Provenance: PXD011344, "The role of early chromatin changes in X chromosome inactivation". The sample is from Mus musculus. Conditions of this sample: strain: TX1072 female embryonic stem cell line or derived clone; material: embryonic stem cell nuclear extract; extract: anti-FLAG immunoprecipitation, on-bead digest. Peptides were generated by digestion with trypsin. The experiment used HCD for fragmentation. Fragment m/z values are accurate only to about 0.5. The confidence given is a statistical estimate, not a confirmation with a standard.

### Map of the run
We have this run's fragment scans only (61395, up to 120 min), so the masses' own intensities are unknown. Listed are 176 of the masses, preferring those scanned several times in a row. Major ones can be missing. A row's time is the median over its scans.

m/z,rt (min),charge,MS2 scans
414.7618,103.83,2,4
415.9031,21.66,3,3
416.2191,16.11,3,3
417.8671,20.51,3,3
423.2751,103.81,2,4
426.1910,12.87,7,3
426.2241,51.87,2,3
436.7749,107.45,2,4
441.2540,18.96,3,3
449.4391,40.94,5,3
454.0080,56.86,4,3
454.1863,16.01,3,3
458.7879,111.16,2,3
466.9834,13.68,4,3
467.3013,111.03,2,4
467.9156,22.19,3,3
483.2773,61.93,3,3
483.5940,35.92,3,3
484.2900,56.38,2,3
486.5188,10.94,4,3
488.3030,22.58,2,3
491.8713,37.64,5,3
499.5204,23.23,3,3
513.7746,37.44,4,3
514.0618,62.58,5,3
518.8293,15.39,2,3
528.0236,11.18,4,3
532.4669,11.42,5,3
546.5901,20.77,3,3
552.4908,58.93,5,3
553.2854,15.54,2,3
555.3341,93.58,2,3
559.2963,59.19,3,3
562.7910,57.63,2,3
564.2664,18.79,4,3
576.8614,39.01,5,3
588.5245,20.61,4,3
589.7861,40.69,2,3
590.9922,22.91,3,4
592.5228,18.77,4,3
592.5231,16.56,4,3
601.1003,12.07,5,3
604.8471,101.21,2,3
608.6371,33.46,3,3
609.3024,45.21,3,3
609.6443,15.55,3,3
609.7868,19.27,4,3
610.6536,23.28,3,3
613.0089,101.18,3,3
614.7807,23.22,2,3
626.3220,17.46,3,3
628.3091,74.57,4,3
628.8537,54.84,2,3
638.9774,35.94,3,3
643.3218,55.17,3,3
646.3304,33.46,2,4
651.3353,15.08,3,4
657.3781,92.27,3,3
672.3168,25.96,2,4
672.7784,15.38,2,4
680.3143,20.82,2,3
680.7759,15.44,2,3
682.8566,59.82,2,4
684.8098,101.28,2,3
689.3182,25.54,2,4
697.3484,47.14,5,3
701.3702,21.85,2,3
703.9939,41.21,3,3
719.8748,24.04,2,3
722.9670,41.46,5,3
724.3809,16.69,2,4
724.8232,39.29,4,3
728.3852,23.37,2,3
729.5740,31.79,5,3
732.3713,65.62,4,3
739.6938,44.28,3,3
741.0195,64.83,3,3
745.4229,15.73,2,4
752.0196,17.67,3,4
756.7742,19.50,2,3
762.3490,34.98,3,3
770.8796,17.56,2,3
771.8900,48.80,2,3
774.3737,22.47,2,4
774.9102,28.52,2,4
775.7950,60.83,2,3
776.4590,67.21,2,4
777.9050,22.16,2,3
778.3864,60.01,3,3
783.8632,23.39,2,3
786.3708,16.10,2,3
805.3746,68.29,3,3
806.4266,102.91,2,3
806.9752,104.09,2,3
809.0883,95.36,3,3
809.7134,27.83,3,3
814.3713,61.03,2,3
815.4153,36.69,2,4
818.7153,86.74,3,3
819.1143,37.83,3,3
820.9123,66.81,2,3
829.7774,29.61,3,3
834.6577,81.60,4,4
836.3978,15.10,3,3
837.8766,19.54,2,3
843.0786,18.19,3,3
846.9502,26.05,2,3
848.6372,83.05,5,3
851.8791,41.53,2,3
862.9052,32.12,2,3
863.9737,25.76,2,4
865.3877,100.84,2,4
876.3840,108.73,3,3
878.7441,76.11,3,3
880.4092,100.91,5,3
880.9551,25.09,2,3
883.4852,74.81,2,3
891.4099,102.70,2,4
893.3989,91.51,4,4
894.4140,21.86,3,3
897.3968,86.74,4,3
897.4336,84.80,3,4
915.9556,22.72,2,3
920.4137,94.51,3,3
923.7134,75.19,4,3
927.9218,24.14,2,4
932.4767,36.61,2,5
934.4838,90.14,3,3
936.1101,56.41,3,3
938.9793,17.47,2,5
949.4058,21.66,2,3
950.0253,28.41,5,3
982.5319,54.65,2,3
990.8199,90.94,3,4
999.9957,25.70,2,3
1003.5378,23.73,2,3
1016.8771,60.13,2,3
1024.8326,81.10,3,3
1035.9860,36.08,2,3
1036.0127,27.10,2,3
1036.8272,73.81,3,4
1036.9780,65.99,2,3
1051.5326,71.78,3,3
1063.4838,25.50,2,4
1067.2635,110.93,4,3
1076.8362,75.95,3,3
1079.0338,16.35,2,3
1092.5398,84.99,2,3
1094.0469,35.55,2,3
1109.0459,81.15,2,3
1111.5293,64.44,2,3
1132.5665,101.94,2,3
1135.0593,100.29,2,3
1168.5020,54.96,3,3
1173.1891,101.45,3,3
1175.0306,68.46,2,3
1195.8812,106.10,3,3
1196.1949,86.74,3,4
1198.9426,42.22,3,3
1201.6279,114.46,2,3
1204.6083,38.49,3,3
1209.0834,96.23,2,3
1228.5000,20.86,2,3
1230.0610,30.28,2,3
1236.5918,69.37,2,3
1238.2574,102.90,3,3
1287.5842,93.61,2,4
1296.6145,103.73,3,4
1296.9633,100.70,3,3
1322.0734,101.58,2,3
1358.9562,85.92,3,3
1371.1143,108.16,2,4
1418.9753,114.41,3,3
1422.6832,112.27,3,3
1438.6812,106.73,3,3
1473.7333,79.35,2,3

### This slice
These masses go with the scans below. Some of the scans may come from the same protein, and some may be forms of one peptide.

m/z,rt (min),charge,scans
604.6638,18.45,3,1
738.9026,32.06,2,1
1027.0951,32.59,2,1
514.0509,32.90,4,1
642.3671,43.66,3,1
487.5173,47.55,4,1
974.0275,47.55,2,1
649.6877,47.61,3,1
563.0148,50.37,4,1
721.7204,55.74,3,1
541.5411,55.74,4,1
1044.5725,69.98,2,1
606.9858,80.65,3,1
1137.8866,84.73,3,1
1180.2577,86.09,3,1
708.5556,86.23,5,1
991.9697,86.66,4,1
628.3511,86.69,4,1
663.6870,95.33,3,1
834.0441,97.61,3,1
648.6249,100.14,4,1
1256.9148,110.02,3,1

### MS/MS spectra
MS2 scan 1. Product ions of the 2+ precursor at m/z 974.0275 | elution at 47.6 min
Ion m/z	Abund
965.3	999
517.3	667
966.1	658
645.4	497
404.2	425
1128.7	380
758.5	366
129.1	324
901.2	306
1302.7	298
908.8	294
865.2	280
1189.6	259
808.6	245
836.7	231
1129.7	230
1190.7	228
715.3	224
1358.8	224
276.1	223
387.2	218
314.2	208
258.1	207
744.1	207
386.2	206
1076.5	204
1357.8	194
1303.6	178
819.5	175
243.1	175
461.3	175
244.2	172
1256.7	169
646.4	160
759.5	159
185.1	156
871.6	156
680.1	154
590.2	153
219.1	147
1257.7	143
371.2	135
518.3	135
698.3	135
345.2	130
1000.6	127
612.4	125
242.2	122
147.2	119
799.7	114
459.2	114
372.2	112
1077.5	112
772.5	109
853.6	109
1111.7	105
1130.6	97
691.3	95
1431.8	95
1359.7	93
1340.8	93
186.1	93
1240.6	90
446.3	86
Candidate peptides:
1. MSLEETKEQILKLQEK, confident
Matched peaks: y_1-H2O+ at 129.1, y_1+ at 147.2, b_2+ at 219.1, y_2-H2O+ at 258.1, y_2+ at 276.1, b_3-H2O+ at 314.2, y_3-H2O+ at 386.2, y_3-NH3+ at 387.2, y_3+ at 404.2, b_4+ at 461.3, y_4+ at 517.3, y_4+ M+1 at 518.3, b_5+ at 590.2, y_5+ at 645.4, y_5+ M+1 at 646.4, b_6+ at 691.3, y_12++ at 744.1, y_6+ at 758.5, y_6+ M+1 at 759.5, b_13++ at 772.5, y_13++ at 808.6, b_7+ at 819.5, b_14++ at 836.7, y_7-H2O+ at 853.6, y_14++ at 865.2, y_7+ at 871.6, b_15++ at 901.2, y_15++ at 908.8, p-H2O++ at 965.3, b_9+ at 1076.5, b_9+ M+1 at 1077.5, y_9+ at 1128.7, y_9+ M+1 at 1129.7, b_10+ at 1189.6, b_10+ M+1 at 1190.7, y_10+ at 1256.7, y_10+ M+1 at 1257.7, b_11+ at 1302.7, b_11+ M+1 at 1303.6, y_11-NH3+ at 1340.8, y_11+ at 1357.8

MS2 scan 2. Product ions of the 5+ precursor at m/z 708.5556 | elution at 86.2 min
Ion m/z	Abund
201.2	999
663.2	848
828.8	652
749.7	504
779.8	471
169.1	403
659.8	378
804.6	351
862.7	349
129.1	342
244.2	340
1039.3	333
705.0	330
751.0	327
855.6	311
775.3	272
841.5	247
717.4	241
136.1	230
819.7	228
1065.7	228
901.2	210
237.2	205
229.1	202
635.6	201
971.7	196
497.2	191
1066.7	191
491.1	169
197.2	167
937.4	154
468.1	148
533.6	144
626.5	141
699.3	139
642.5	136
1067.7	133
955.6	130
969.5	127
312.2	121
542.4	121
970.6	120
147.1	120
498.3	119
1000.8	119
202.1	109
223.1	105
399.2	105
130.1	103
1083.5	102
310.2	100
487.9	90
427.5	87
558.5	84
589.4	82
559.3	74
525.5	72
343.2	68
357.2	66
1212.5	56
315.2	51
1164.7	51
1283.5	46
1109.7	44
Candidate peptides:
1. DIPVDSPELKEVLGHSIAQLNAENDHPFYYK, confident
Matched peaks: y_1-H2O+ at 129.1, immonium Y at 136.1, y_1+ at 147.1, a_2+ at 201.2, b_2+ at 229.1, y_3++ at 237.2, y_2+ at 310.2, y_8++ at 542.4, y_10++ at 642.5, y_5-H2O+ or y_11++ at 699.3, p-H2O^5 at 705.0, y_5+ at 717.4, b_23+++ or y_13++ at 819.7, y_14++ at 855.6, y_16++ at 955.6, y_7+ at 969.5, y_25+++ at 971.7, y_26+++ at 1000.8, y_27+++ at 1039.3, y_8+ at 1083.5, y_9+ at 1212.5, y_10+ at 1283.5

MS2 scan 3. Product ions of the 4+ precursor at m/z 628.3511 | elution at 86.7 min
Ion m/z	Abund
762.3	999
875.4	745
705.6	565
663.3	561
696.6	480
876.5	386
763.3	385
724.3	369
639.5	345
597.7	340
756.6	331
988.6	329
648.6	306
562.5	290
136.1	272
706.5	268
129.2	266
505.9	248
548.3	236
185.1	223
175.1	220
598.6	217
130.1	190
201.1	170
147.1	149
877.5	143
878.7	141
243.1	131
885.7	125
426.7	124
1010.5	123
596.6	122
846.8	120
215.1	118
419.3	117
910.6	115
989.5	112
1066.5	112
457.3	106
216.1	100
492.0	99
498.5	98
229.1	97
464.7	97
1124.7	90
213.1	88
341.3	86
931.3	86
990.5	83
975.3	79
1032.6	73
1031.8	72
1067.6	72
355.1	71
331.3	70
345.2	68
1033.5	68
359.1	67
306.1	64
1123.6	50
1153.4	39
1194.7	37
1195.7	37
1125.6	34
Candidate peptides:
1. KQLLHSCTVIATNILLVDEIMR, confident
Matched peaks: b_2++ at 129.2, y_1+ at 175.1, a_2+ at 229.1, y_2+ at 306.1, y_3+ at 419.3, b_9++ at 505.9, y_4+ at 548.3, b_10++ at 562.5, b_11++ at 597.7, b_12-H2O++ at 639.5, b_12++ at 648.6, y_5+ at 663.3, b_13-H2O++ at 696.6, b_13++ at 705.6, y_6+ or b_14++ at 762.3, y_7+ at 875.4, y_7+ M+1 at 876.5, y_8+ at 988.6, y_8+ M+1 at 989.5, b_9+ at 1010.5, b_10+ at 1123.6, b_11+ at 1194.7

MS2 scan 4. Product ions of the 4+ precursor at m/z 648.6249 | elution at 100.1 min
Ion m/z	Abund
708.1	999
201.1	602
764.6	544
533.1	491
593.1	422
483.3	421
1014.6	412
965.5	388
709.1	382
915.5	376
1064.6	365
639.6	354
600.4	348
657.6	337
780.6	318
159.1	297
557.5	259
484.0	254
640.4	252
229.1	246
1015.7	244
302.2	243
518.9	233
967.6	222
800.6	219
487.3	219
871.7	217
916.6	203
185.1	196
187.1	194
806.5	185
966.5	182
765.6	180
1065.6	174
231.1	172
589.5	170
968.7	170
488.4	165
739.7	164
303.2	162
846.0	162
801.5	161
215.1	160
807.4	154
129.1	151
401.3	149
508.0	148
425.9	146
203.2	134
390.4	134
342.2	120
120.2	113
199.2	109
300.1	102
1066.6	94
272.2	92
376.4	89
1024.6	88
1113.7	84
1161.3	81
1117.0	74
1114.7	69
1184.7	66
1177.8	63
Candidate peptides:
1. TKVHAELADVLTEAVVDSILAIRK, confident
Matched peaks: y_1-H2O+ at 129.1, y_2+ at 303.2, b_7++ at 390.4, b_8++ at 425.9, b_9++ at 483.3, y_4+ at 487.3, y_9++ at 508.0, b_10++ at 533.1, y_10++ at 557.5, b_11++ at 589.5, y_11++ at 593.1, y_5+ at 600.4, b_12++ at 639.6, y_12++ at 657.6, y_13++ at 708.1, y_14++ at 764.6, b_15-H2O++ at 780.6, y_7+ at 800.6, y_16++ at 871.7, y_8+ at 915.5, y_8+ M+1 at 916.6, b_9+ at 965.5, b_9+ M+1 at 966.5, y_9+ at 1014.6, y_9+ M+1 at 1015.7, b_10+ at 1064.6, b_10+ M+1 at 1065.6, y_10+ at 1113.7, y_10+ M+1 at 1114.7, b_11+ at 1177.8, y_11+ at 1184.7

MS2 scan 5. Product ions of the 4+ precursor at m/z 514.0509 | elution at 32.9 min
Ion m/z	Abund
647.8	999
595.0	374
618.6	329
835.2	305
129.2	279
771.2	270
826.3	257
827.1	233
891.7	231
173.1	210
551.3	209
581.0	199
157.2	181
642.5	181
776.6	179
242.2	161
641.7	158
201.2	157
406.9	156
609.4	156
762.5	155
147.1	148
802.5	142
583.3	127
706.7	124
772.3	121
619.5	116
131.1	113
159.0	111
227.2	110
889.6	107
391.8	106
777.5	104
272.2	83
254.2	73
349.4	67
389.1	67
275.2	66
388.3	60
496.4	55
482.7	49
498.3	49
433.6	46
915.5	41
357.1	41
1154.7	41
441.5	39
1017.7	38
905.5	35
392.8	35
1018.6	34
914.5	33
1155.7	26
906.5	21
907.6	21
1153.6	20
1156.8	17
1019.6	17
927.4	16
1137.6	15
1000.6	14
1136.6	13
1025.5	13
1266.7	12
Candidate peptides:
1. LSALQEEKHQLFLQLKK, confident
Matched peaks: y_1-H2O+ at 129.2, y_1+ at 147.1, a_2+ at 173.1, b_2+ at 201.2, b_3-H2O+ at 254.2, b_3+ at 272.2, y_2+ at 275.2, y_3+ at 388.3, b_8-H2O++ at 441.5, b_5-NH3+ at 496.4, y_4-H2O+ at 498.3, b_10++ at 583.3, y_14+++ at 595.0, y_15+++ at 618.6, y_16+++ at 647.8, y_11++ at 706.7, y_12++ at 771.2, y_6+ at 776.6, y_6+ M+1 at 777.5, y_13++ at 835.2, y_7+ at 889.6, y_14++ at 891.7, y_8+ at 1017.7, y_9+ at 1154.7, y_9+ M+1 at 1155.7

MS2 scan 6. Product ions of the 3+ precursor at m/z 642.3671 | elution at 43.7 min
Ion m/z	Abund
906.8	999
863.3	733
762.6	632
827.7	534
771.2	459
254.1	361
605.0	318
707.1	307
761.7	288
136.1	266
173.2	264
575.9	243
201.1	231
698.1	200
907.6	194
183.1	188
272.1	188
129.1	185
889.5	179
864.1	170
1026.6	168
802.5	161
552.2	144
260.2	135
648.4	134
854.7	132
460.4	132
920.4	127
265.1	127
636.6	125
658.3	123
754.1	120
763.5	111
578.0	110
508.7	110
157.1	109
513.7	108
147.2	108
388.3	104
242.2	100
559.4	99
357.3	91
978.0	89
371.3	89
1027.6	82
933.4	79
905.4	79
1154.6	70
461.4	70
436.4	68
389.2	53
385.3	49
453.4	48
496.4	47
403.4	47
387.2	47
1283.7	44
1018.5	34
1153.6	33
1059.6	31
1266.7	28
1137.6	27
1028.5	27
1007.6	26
Compared with scan 5, this peptide measures about 128.10 Da lighter. Recurring here: scan 5's b_2+, b_3+ and y_1+. Shifted by that mass, divided by the ion's charge: scan 5's y_3+ to 260.2 (y_2+ here), y_6+ to 648.4 (y_5+ here), y_8+ to 889.5 (y_7+ here), y_9+ to 1026.6 (y_8+ here), y_12++ to 707.1 (y_11++ here).
Candidate peptides:
1. LSALQEEKHQLFLQLK, confident
Matched peaks: y_1-H2O+ at 129.1, y_1+ at 147.2, a_2+ at 173.2, b_2-H2O+ at 183.1, b_2+ at 201.1, y_2-H2O+ at 242.2, b_3-H2O+ at 254.1, y_2+ at 260.2, b_3+ at 272.1, a_4+ at 357.3, y_3-NH3+ at 371.3, b_4+ at 385.3, y_3+ at 388.3, y_8++ at 513.7, y_13+++ at 552.2, y_14+++ at 575.9, y_9++ at 578.0, y_15+++ at 605.0, p-H2O+++ at 636.6, y_5+ at 648.4, y_11++ at 707.1, y_12++ at 771.2, y_13++ at 827.7, y_14++ at 863.3, y_7+ at 889.5, y_15++ at 906.8, b_9-H2O+ at 1018.5, y_8+ at 1026.6, y_8+ M+1 at 1027.6, y_9-NH3+ at 1137.6, y_9+ at 1154.6, y_10-NH3+ at 1266.7, y_10+ at 1283.7

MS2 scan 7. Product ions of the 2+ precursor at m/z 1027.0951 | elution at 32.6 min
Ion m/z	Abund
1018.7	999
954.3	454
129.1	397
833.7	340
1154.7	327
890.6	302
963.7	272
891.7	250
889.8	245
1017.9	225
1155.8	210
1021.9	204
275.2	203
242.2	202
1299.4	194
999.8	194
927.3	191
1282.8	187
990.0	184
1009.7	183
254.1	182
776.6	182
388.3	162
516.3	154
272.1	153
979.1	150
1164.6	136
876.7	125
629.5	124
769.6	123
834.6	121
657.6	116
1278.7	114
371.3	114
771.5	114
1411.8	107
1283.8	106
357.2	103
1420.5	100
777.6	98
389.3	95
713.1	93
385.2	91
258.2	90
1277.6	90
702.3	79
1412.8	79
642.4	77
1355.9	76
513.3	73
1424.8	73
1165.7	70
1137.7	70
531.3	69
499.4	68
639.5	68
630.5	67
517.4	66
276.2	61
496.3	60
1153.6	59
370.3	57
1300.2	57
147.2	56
The same neutral mass as scan 5, at another charge and at about the same time. The peaks in common include that scan's b_3+, y_1+, y_2+, y_3+, y_6+ and y_9+.
Candidate peptides:
1. LSALQEEKHQLFLQLKK, confident
Matched peaks: y_1-H2O+ at 129.1, y_1+ at 147.2, b_3-H2O+ at 254.1, y_2-NH3+ at 258.2, b_3+ at 272.1, y_2+ at 275.2, a_4+ at 357.2, y_3-H2O+ at 370.3, y_3-NH3+ at 371.3, b_4+ at 385.2, y_3+ at 388.3, b_5-NH3+ at 496.3, y_4-NH3+ at 499.4, b_5+ at 513.3, y_4+ at 516.3, y_4+ M+1 at 517.4, y_5+ at 629.5, y_5+ M+1 at 630.5, b_11++ at 639.5, b_6+ at 642.4, b_13++ at 769.6, y_6+ at 776.6, y_6+ M+1 at 777.6, b_14++ at 833.7, y_15++ at 927.3, b_16++ at 954.3, p-H2O++ at 1017.9, y_9-NH3+ at 1137.7, y_9+ at 1154.7, y_9+ M+1 at 1155.8, b_10+ at 1164.6, b_10+ M+1 at 1165.7, b_11+ at 1277.6, y_10+ at 1282.8, y_10+ M+1 at 1283.8, y_11+ at 1411.8, y_11+ M+1 at 1412.8, b_12+ at 1424.8

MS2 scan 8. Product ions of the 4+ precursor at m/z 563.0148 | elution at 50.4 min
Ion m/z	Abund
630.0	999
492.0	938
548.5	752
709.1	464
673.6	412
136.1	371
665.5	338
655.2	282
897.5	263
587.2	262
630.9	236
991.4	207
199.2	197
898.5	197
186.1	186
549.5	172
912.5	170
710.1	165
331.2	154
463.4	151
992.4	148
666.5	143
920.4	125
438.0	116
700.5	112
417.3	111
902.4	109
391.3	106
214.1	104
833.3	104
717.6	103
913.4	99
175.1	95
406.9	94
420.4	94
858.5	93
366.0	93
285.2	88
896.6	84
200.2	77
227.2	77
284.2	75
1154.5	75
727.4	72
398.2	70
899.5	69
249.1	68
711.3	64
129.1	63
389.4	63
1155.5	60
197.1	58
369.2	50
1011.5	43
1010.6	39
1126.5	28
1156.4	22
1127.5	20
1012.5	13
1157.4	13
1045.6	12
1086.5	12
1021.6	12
Candidate peptides: unassigned

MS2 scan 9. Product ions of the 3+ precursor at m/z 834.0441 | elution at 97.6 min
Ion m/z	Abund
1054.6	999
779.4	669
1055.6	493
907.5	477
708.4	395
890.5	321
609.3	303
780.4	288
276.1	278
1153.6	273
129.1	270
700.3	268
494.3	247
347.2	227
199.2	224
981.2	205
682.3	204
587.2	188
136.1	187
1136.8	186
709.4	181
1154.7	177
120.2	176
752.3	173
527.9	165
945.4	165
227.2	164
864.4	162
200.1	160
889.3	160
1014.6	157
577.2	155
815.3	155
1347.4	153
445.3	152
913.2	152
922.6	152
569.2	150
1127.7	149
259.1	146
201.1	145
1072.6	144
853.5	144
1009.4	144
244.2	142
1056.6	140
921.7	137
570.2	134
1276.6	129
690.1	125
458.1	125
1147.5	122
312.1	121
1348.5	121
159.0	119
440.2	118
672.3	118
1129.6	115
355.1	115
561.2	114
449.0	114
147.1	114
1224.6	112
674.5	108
Candidate peptides:
1. EEAQEIDCNDEAVFQAVDFSLK, confident
Matched peaks: immonium F at 120.2, y_1-H2O+ at 129.1, y_1+ at 147.1, b_2+ at 259.1, b_3-H2O+ at 312.1, y_3+ at 347.2, b_4-H2O+ at 440.2, b_4+ at 458.1, y_4+ at 494.3, y_9++ at 527.9, b_5+ at 587.2, y_5+ at 609.3, b_12++ at 674.5, b_6-H2O+ at 682.3, b_6+ at 700.3, y_6+ at 708.4, y_6+ M+1 at 709.4, y_7+ at 779.4, y_7+ M+1 at 780.4, b_7+ at 815.3, y_8-NH3+ at 890.5, y_8+ at 907.5, y_9+ at 1054.6, y_9+ M+1 at 1055.6, b_10+ at 1147.5, y_10+ at 1153.6, y_10+ M+1 at 1154.7, y_11+ at 1224.6, b_12+ at 1347.4, b_12+ M+1 at 1348.5

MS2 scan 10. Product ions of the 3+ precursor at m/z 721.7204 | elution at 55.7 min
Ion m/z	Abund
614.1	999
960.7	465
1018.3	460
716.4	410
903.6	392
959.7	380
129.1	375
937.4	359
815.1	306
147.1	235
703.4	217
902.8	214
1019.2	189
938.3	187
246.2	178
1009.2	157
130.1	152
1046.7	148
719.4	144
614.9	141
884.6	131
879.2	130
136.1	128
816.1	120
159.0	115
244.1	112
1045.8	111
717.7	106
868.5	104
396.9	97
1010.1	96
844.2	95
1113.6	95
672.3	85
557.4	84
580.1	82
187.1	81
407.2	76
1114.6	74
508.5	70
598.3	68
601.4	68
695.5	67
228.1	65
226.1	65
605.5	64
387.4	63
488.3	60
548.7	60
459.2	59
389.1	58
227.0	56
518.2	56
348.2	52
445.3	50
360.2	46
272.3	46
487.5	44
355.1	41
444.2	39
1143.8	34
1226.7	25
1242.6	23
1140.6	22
Candidate peptides:
1. KDYQSEADLPIRSPFGIVK, confident
Matched peaks: y_1-H2O+ at 129.1, immonium Y at 136.1, y_1+ at 147.1, b_2-H2O+ at 226.1, y_2-H2O+ at 228.1, b_2+ at 244.1, y_2+ at 246.2, b_3-H2O+ at 389.1, b_3+ at 407.2, b_4-NH3+ at 518.2, y_10++ at 557.4, y_11++ at 614.1, y_15++ at 815.1, y_16++ at 879.2, b_16++ at 902.8, y_8+ at 903.6, b_8+ at 937.4, b_8+ M+1 at 938.3, b_17++ at 959.7, y_17++ at 960.7, b_18++ or y_18-H2O++ at 1009.2, y_18++ at 1018.3, y_10+ at 1113.6, y_10+ M+1 at 1114.6, y_11+ at 1226.7, b_11-H2O+ at 1242.6

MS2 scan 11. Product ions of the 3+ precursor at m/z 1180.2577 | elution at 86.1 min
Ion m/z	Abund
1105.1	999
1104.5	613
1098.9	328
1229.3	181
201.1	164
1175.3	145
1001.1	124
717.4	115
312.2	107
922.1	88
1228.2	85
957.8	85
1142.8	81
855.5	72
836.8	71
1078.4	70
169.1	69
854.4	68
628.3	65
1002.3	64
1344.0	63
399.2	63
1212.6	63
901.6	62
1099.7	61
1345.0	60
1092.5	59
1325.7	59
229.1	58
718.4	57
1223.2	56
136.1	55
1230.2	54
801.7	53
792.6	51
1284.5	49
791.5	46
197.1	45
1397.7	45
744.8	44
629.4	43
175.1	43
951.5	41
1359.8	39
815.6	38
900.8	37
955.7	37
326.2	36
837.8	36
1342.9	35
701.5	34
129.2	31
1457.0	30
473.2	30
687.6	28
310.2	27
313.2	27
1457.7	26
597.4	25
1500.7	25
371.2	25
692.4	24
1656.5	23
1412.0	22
The same neutral mass as scan 2, in a different charge state and at about the same time. The peaks in common include scan 2's b_2+, y_2+, y_5+, y_9+, y_14++ and y_16++.
Candidate peptides:
1. DIPVDSPELKEVLGHSIAQLNAENDHPFYYK, confident
Matched peaks: y_1-H2O+ at 129.2, immonium Y at 136.1, a_2+ at 201.1, b_2+ at 229.1, y_2+ at 310.2, b_3+ at 326.2, y_3+ at 473.2, y_5+ at 717.4, y_5+ M+1 at 718.4, b_15++ at 815.6, y_6+ at 854.4, y_14++ at 855.5, y_16++ at 955.7, y_29+++ at 1104.5, y_9+ at 1212.6, y_21++ at 1223.2, y_23++ at 1344.0, y_11+ at 1397.7, b_26++ at 1412.0, y_25++ at 1457.0

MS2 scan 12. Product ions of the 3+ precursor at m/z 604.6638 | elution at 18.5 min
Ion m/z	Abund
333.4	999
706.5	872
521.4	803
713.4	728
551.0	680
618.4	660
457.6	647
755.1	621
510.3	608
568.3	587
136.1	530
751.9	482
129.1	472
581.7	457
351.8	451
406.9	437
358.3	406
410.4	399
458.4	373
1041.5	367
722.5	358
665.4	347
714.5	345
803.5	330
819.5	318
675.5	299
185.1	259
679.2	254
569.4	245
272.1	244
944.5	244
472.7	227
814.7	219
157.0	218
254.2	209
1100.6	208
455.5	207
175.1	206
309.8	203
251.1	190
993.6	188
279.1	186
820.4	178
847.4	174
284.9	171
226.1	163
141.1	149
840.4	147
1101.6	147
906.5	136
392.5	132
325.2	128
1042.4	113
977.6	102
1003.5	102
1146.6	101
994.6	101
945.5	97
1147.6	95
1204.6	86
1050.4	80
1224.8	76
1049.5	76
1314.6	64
Candidate peptides:
1. SPSLAGKAPPSPGPPAAPGR, confident
Matched peaks: a_2+ or y_1-H2O+ at 157.0, y_1+ at 175.1, b_2+ at 185.1, b_3-H2O+ at 254.2, b_3+ at 272.1, y_6++ at 284.9, y_7++ at 333.4, y_9++ at 410.4, y_12++ at 551.0, y_6+ at 568.3, y_6+ M+1 at 569.4, y_7+ at 665.4, y_15++ at 679.2, y_8+ at 722.5, y_18++ at 814.7, y_9+ at 819.5, y_9+ M+1 at 820.4, y_10+ or b_10+ at 906.5, b_11+ at 993.6, b_11+ M+1 at 994.6, y_11+ at 1003.5, y_12+ at 1100.6, y_12+ M+1 at 1101.6

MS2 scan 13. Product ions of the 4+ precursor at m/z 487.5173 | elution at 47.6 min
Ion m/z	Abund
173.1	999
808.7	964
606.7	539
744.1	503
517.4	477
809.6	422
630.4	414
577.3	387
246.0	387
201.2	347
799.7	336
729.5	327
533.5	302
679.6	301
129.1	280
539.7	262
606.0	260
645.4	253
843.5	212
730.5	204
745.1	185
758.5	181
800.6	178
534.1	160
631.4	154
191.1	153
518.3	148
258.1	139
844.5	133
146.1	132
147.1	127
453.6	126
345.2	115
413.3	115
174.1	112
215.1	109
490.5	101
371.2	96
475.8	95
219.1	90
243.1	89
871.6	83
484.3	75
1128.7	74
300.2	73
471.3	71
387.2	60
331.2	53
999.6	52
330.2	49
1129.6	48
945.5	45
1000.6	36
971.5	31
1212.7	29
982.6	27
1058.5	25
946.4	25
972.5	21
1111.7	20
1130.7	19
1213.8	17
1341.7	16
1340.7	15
The same neutral mass as scan 1, at another charge and at about the same time. Recurring here: scan 1's b_2+, y_4+, y_5+, y_6+, y_7+, y_9+, y_12++ and y_13++.
Candidate peptides:
1. MSLEETKEQILKLQEK, confident
Matched peaks: y_1-H2O+ at 129.1, a_2+ at 191.1, b_2-H2O+ at 201.2, b_2+ at 219.1, y_2-H2O+ at 258.1, y_3-NH3+ at 387.2, y_11+++ at 453.6, y_4+ at 517.4, y_4+ M+1 at 518.3, y_13+++ at 539.7, y_14+++ at 577.3, y_5+ at 645.4, y_11++ at 679.6, y_12++ at 744.1, y_6+ at 758.5, y_13-H2O++ at 799.7, y_13++ at 808.7, y_7+ at 871.6, y_8-NH3+ at 982.6, y_8+ at 999.6, y_8+ M+1 at 1000.6, b_9-H2O+ at 1058.5, y_9+ at 1128.7, y_9+ M+1 at 1129.6

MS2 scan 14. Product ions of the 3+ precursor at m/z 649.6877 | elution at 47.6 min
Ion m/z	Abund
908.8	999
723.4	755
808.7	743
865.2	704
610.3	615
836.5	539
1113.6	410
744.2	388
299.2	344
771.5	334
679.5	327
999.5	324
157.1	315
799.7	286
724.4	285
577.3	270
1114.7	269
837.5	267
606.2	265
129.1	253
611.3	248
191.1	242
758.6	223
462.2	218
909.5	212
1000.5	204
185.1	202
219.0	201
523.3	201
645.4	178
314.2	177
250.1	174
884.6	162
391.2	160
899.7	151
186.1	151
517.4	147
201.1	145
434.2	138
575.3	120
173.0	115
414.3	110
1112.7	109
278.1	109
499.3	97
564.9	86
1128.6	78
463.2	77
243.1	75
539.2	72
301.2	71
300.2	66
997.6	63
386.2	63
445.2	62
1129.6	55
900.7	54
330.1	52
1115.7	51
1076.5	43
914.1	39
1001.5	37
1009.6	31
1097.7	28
The same neutral mass as scan 1, at another charge and at about the same time. Shared peaks include scan 1's y_4+, y_5+, y_6+, y_9+, y_12++, y_13++, y_14++ and y_15++.
Candidate peptides:
1. MSLEETKEQILKLQEK, confident
Matched peaks: y_1-H2O+ at 129.1, a_2+ at 191.1, b_2-H2O+ at 201.1, b_2+ at 219.0, b_3-H2O+ at 314.2, y_3-H2O+ at 386.2, y_4-H2O+ at 499.3, y_4+ at 517.4, y_9++ at 564.9, y_14+++ at 577.3, y_15+++ at 606.2, y_5+ at 645.4, y_11++ at 679.5, y_12++ at 744.2, y_6+ at 758.6, y_13++ at 808.7, b_14++ at 836.5, y_14++ at 865.2, y_15-H2O++ at 899.7, y_15++ at 908.8, y_8+ at 999.5, y_8+ M+1 at 1000.5, b_9+ at 1076.5, y_9+ at 1128.6, y_9+ M+1 at 1129.6

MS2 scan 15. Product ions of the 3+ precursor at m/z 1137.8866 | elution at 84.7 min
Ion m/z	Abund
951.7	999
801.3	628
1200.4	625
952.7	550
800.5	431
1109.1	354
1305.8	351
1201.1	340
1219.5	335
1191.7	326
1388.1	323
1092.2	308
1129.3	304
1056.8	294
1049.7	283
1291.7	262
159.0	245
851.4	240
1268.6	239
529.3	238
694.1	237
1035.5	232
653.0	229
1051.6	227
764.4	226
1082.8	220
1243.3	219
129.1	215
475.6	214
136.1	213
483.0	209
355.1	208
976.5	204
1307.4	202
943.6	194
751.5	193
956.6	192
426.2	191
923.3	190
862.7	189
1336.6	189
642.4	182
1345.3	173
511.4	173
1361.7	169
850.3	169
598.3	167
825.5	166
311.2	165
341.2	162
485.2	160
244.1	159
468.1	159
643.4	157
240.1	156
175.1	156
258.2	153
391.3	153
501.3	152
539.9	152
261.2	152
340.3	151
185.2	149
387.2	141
Candidate peptides: no peptide assigned

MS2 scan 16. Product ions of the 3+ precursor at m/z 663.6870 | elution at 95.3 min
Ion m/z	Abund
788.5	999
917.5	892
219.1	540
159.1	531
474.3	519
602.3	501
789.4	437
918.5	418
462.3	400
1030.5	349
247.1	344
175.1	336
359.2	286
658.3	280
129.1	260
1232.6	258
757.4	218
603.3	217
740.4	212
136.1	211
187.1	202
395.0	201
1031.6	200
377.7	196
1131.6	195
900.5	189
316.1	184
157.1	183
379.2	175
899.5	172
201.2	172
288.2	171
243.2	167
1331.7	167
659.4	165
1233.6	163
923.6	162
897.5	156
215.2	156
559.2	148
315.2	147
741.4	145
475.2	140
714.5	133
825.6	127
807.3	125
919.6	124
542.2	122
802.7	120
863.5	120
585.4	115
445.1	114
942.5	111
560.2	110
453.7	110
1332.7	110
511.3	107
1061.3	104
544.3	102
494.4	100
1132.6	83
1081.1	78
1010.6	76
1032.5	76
Candidate peptides:
1. VFTNPVVTTLEWQDALR, confident
Matched peaks: y_1-H2O+ at 157.1, immonium W at 159.1, y_1+ at 175.1, a_2+ at 219.1, b_2+ at 247.1, y_2+ at 288.2, y_3+ at 359.2, y_6++ at 395.0, b_4+ at 462.3, y_4+ at 474.3, y_4+ M+1 at 475.2, b_5-NH3+ at 542.2, b_5+ at 559.2, y_5+ at 602.3, y_5+ M+1 at 603.3, b_6+ at 658.3, b_7-NH3+ at 740.4, b_7+ at 757.4, y_6+ at 788.5, y_6+ M+1 at 789.4, y_7-NH3+ at 900.5, y_7+ at 917.5, y_7+ M+1 at 918.5, b_9-NH3+ at 942.5, y_8+ at 1030.5, y_8+ M+1 at 1031.6, y_9+ at 1131.6, y_9+ M+1 at 1132.6, y_10+ at 1232.6, y_10+ M+1 at 1233.6, y_11+ at 1331.7, y_11+ M+1 at 1332.7

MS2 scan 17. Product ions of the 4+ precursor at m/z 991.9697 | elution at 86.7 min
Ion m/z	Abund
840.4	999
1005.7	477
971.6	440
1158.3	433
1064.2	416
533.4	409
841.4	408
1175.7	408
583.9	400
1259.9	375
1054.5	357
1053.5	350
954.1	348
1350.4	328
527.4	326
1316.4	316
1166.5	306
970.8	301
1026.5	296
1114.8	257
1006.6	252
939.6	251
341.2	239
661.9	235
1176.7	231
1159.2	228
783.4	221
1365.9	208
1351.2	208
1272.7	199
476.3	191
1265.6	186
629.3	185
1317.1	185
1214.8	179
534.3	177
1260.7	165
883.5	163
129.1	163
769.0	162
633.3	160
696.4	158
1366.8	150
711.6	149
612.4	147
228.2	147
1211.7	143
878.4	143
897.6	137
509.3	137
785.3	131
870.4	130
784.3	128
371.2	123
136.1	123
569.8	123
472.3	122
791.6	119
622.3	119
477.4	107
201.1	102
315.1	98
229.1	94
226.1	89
Candidate peptides:
1. VQAEHSESGQLVGVDLSTGEPMVAAEMGVWDNYCVKK picked at isotope +1, tentative
2. VQAEHSESGQLVGVDLSTGEPMVAAEMGVWDN(+0.98)YCVKK, doubtful
Matched peaks, taking the likeliest candidate: y_1-H2O+ at 129.1, immonium Y at 136.1, b_2+ at 228.2, b_10++ at 527.4, b_11++ at 583.9, y_5-H2O+ at 622.3, b_12++ at 633.3, b_13++ at 661.9, b_14++ at 711.6, b_15++ at 769.0, b_10+ at 1053.5, y_19++ at 1064.2, y_20++ at 1114.8, y_21++ at 1158.3, b_11+ at 1166.5, y_10+ or b_24++ at 1211.7, y_22++ at 1214.8, b_12+ at 1265.6, y_25++ at 1350.4

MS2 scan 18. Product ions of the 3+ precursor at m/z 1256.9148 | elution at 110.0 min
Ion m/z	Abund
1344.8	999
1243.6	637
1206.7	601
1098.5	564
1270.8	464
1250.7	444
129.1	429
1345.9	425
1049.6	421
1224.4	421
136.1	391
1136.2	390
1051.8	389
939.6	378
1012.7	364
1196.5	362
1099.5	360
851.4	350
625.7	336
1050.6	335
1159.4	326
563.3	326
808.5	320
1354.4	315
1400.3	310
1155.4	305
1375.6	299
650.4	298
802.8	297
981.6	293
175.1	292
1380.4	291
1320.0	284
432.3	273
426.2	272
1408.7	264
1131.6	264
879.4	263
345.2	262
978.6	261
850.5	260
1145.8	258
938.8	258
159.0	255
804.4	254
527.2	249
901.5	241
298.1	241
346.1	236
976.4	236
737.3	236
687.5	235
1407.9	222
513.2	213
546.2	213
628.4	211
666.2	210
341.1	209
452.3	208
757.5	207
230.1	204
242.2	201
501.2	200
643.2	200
Candidate peptides:
1. FSQSLQDFQFECIGDAETDDEISIAQ(+0.98)SLKEFAR, tentative
Matched peaks: y_1+ at 175.1, b_3-H2O+ at 345.2, b_4-H2O+ at 432.3, b_5-NH3+ at 546.2, b_5+ at 563.3, y_5+ at 650.4, y_14++ at 804.4, y_7+ at 850.5, y_25+++ at 939.6, y_18++ at 1012.7, y_20++ at 1098.5, y_30+++ at 1136.2, y_21++ at 1155.4, y_22++ at 1206.7, y_11+ at 1250.7, y_23++ at 1270.8, y_24++ at 1344.8, y_25++ at 1408.7

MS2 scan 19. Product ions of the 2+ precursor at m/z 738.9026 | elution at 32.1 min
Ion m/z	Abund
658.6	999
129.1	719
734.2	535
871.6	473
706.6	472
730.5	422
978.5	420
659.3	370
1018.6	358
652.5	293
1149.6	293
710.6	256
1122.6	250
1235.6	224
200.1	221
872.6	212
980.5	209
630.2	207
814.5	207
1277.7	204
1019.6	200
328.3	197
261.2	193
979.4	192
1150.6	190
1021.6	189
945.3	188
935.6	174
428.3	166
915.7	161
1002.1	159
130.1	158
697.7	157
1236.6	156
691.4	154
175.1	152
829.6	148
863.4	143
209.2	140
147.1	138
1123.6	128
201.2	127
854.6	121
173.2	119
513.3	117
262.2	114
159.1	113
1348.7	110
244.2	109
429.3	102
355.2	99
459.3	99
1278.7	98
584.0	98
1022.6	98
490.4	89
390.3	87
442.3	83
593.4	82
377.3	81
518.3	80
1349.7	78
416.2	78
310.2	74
Candidate peptides:
1. AKQMFGPQVLTTR, confident
Matched peaks: y_1+ at 175.1, b_2+ at 200.1, b_3-H2O+ at 310.2, b_3+ at 328.3, y_3+ at 377.3, b_4+ at 459.3, y_4+ at 490.4, y_7+ at 814.5, y_8+ at 871.6, y_8+ M+1 at 872.6, y_9+ at 1018.6, y_9+ M+1 at 1019.6, y_10+ at 1149.6, y_10+ M+1 at 1150.6, y_11+ at 1277.7, y_11+ M+1 at 1278.7

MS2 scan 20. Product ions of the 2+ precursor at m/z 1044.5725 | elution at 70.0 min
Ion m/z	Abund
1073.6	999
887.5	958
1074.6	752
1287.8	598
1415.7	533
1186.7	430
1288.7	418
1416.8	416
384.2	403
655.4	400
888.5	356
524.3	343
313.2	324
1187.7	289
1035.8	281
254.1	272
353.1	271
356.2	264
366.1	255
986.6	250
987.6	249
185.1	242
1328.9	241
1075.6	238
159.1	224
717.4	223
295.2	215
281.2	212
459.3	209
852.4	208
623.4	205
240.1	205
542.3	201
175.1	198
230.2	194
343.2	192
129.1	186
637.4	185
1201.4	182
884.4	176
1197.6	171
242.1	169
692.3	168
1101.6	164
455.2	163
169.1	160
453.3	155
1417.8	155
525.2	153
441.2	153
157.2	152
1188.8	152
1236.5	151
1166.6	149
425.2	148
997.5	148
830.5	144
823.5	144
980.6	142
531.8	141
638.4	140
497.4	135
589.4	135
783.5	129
Candidate peptides:
1. TAGTQTIQTISVGLQTEALR, confident
Matched peaks: y_1-H2O+ at 157.2, y_1+ at 175.1, b_3+ at 230.2, b_4-H2O+ at 313.2, b_5-H2O+ at 441.2, b_5+ at 459.3, b_6-H2O+ at 542.3, y_5+ at 589.4, b_7-H2O+ at 655.4, y_6+ at 717.4, b_8-H2O+ at 783.5, y_7+ at 830.5, b_9-H2O+ at 884.4, y_8+ at 887.5, y_8+ M+1 at 888.5, y_9+ at 986.6, b_10-H2O+ at 997.5, p-H2O++ at 1035.8, y_10+ at 1073.6, y_10+ M+1 at 1074.6, y_11+ at 1186.7, y_11+ M+1 at 1187.7, y_12+ at 1287.8, y_12+ M+1 at 1288.7, y_13+ at 1415.7, y_13+ M+1 at 1416.8

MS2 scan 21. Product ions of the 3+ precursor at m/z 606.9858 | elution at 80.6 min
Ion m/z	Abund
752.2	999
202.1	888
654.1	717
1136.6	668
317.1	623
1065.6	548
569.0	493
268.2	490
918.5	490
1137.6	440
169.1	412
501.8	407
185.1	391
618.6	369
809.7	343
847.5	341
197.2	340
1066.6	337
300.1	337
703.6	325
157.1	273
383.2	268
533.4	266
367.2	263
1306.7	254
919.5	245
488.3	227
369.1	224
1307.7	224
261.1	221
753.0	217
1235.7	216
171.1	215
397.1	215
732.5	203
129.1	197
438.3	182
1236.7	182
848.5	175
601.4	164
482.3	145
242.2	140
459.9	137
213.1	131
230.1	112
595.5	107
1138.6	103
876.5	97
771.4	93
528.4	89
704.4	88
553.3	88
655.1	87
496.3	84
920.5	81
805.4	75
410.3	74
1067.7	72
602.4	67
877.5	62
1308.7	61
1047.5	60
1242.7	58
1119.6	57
Candidate peptides:
1. SNDPVAVAFADMLKVNK, confident
Matched peaks: y_1-H2O+ at 129.1, b_2+ at 202.1, y_2+ at 261.1, b_3-NH3+ at 300.1, b_3+ at 317.1, b_4-NH3+ at 397.1, y_8++ at 459.9, y_4+ at 488.3, y_14+++ at 501.8, y_9++ at 533.4, y_10++ at 569.0, y_5+ at 601.4, y_5+ M+1 at 602.4, y_11++ at 618.6, y_12++ at 654.1, y_13++ at 703.6, y_6+ at 732.5, y_14++ at 752.2, y_15++ at 809.7, y_7+ at 847.5, y_7+ M+1 at 848.5, y_8+ at 918.5, y_8+ M+1 at 919.5, y_9-H2O+ at 1047.5, y_9+ at 1065.6, y_9+ M+1 at 1066.6, y_10-NH3+ at 1119.6, y_10+ at 1136.6, y_10+ M+1 at 1137.6, y_11+ at 1235.7, y_11+ M+1 at 1236.7, y_12+ at 1306.7, y_12+ M+1 at 1307.7

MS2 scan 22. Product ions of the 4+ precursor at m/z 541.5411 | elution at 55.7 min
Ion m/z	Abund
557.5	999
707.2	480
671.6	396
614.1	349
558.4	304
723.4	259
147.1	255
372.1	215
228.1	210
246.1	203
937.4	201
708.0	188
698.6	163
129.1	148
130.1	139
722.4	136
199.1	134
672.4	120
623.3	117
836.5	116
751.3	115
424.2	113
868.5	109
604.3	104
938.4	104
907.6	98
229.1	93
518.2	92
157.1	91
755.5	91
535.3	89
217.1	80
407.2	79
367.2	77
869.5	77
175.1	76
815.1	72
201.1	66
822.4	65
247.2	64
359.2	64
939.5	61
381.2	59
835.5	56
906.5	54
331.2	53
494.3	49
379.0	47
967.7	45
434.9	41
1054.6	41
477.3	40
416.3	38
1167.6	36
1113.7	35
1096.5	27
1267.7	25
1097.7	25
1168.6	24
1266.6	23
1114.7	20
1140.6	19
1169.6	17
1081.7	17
Same neutral mass as scan 10, at another charge and at about the same time. Recurring here: that scan's b_3+, b_8+, y_1+, y_2+, y_10+, y_10++, y_11++ and y_15++.
Candidate peptides:
1. KDYQSEADLPIRSPFGIVK, confident
Matched peaks: y_1-H2O+ at 129.1, y_1+ at 147.1, y_2-H2O+ at 228.1, y_2+ at 246.1, y_3+ at 359.2, y_10+++ at 372.1, b_3+ at 407.2, y_4+ at 416.3, b_4-NH3+ at 518.2, b_4+ at 535.3, y_10++ at 557.5, b_5-H2O+ at 604.3, y_11++ at 614.1, y_12++ at 671.6, y_13++ at 707.2, a_6+ at 723.4, b_6+ at 751.3, y_15++ at 815.1, b_7+ at 822.4, b_8+ at 937.4, b_8+ M+1 at 938.4, y_10+ at 1113.7, y_10+ M+1 at 1114.7

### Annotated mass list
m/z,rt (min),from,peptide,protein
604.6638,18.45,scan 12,SPSLAGKAPPSPGPPAAPGR,Mtcl1
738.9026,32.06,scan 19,AKQMFGPQVLTTR,Gps2
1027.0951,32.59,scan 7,LSALQEEKHQLFLQLKK,Gps2
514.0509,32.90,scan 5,LSALQEEKHQLFLQLKK,Gps2
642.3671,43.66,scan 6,LSALQEEKHQLFLQLK,Gps2
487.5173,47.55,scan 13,MSLEETKEQILKLQEK,Gps2
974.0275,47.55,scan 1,MSLEETKEQILKLQEK,Gps2
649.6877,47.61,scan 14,MSLEETKEQILKLQEK,Gps2
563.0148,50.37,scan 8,unassigned,-
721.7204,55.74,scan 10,KDYQSEADLPIRSPFGIVK,Znf638
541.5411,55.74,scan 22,KDYQSEADLPIRSPFGIVK,Znf638
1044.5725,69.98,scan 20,TAGTQTIQTISVGLQTEALR,Mtcl1
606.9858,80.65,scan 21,SNDPVAVAFADMLKVNK,Tmod3
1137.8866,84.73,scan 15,unassigned,-
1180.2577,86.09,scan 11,DIPVDSPELKEVLGHSIAQLNAENDHPFYYK,Kng1
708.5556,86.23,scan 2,DIPVDSPELKEVLGHSIAQLNAENDHPFYYK,Kng1
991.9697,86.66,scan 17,VQAEHSESGQLVGVDLSTGEPMVAAEMGVWDNYCVKK picked at isotope +1 (uncertain),Cct6a
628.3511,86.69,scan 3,KQLLHSCTVIATNILLVDEIMR,Cct6a
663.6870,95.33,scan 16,VFTNPVVTTLEWQDALR,Troap
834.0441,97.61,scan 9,EEAQEIDCNDEAVFQAVDFSLK,Kng1
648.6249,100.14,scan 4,TKVHAELADVLTEAVVDSILAIRK,Cct6a
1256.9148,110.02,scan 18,FSQSLQDFQFECIGDAETDDEISIAQ(+0.98)SLKEFAR (only a guess),"Arhgap42, if the peptide is right"

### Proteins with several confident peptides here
- Scans 1, 5, 6, 7, 13, 14 and 19: 4 peptides of G protein pathway suppressor 2 (Gps2, Q921N8). These scans cover residues 60-92 and 150-162 of its 327 residues.
- Scans 2, 9 and 11: 2 peptides of Kininogen-1 (Kng1, O08677). These scans cover residues 21-42 and 269-299 of its 661 residues.
- Scans 3, 4 and 17: 3 peptides of T-complex protein 1 subunit zeta (Cct6a, P80317). These scans cover residues 158-181 and 466-523 of its 531 residues.
- Scans 12 and 20: 2 peptides of Microtubule cross-linking factor 1 (Mtcl1, Q3UHU5). These scans cover residues 74-93 and 1629-1648 of its 1945 residues.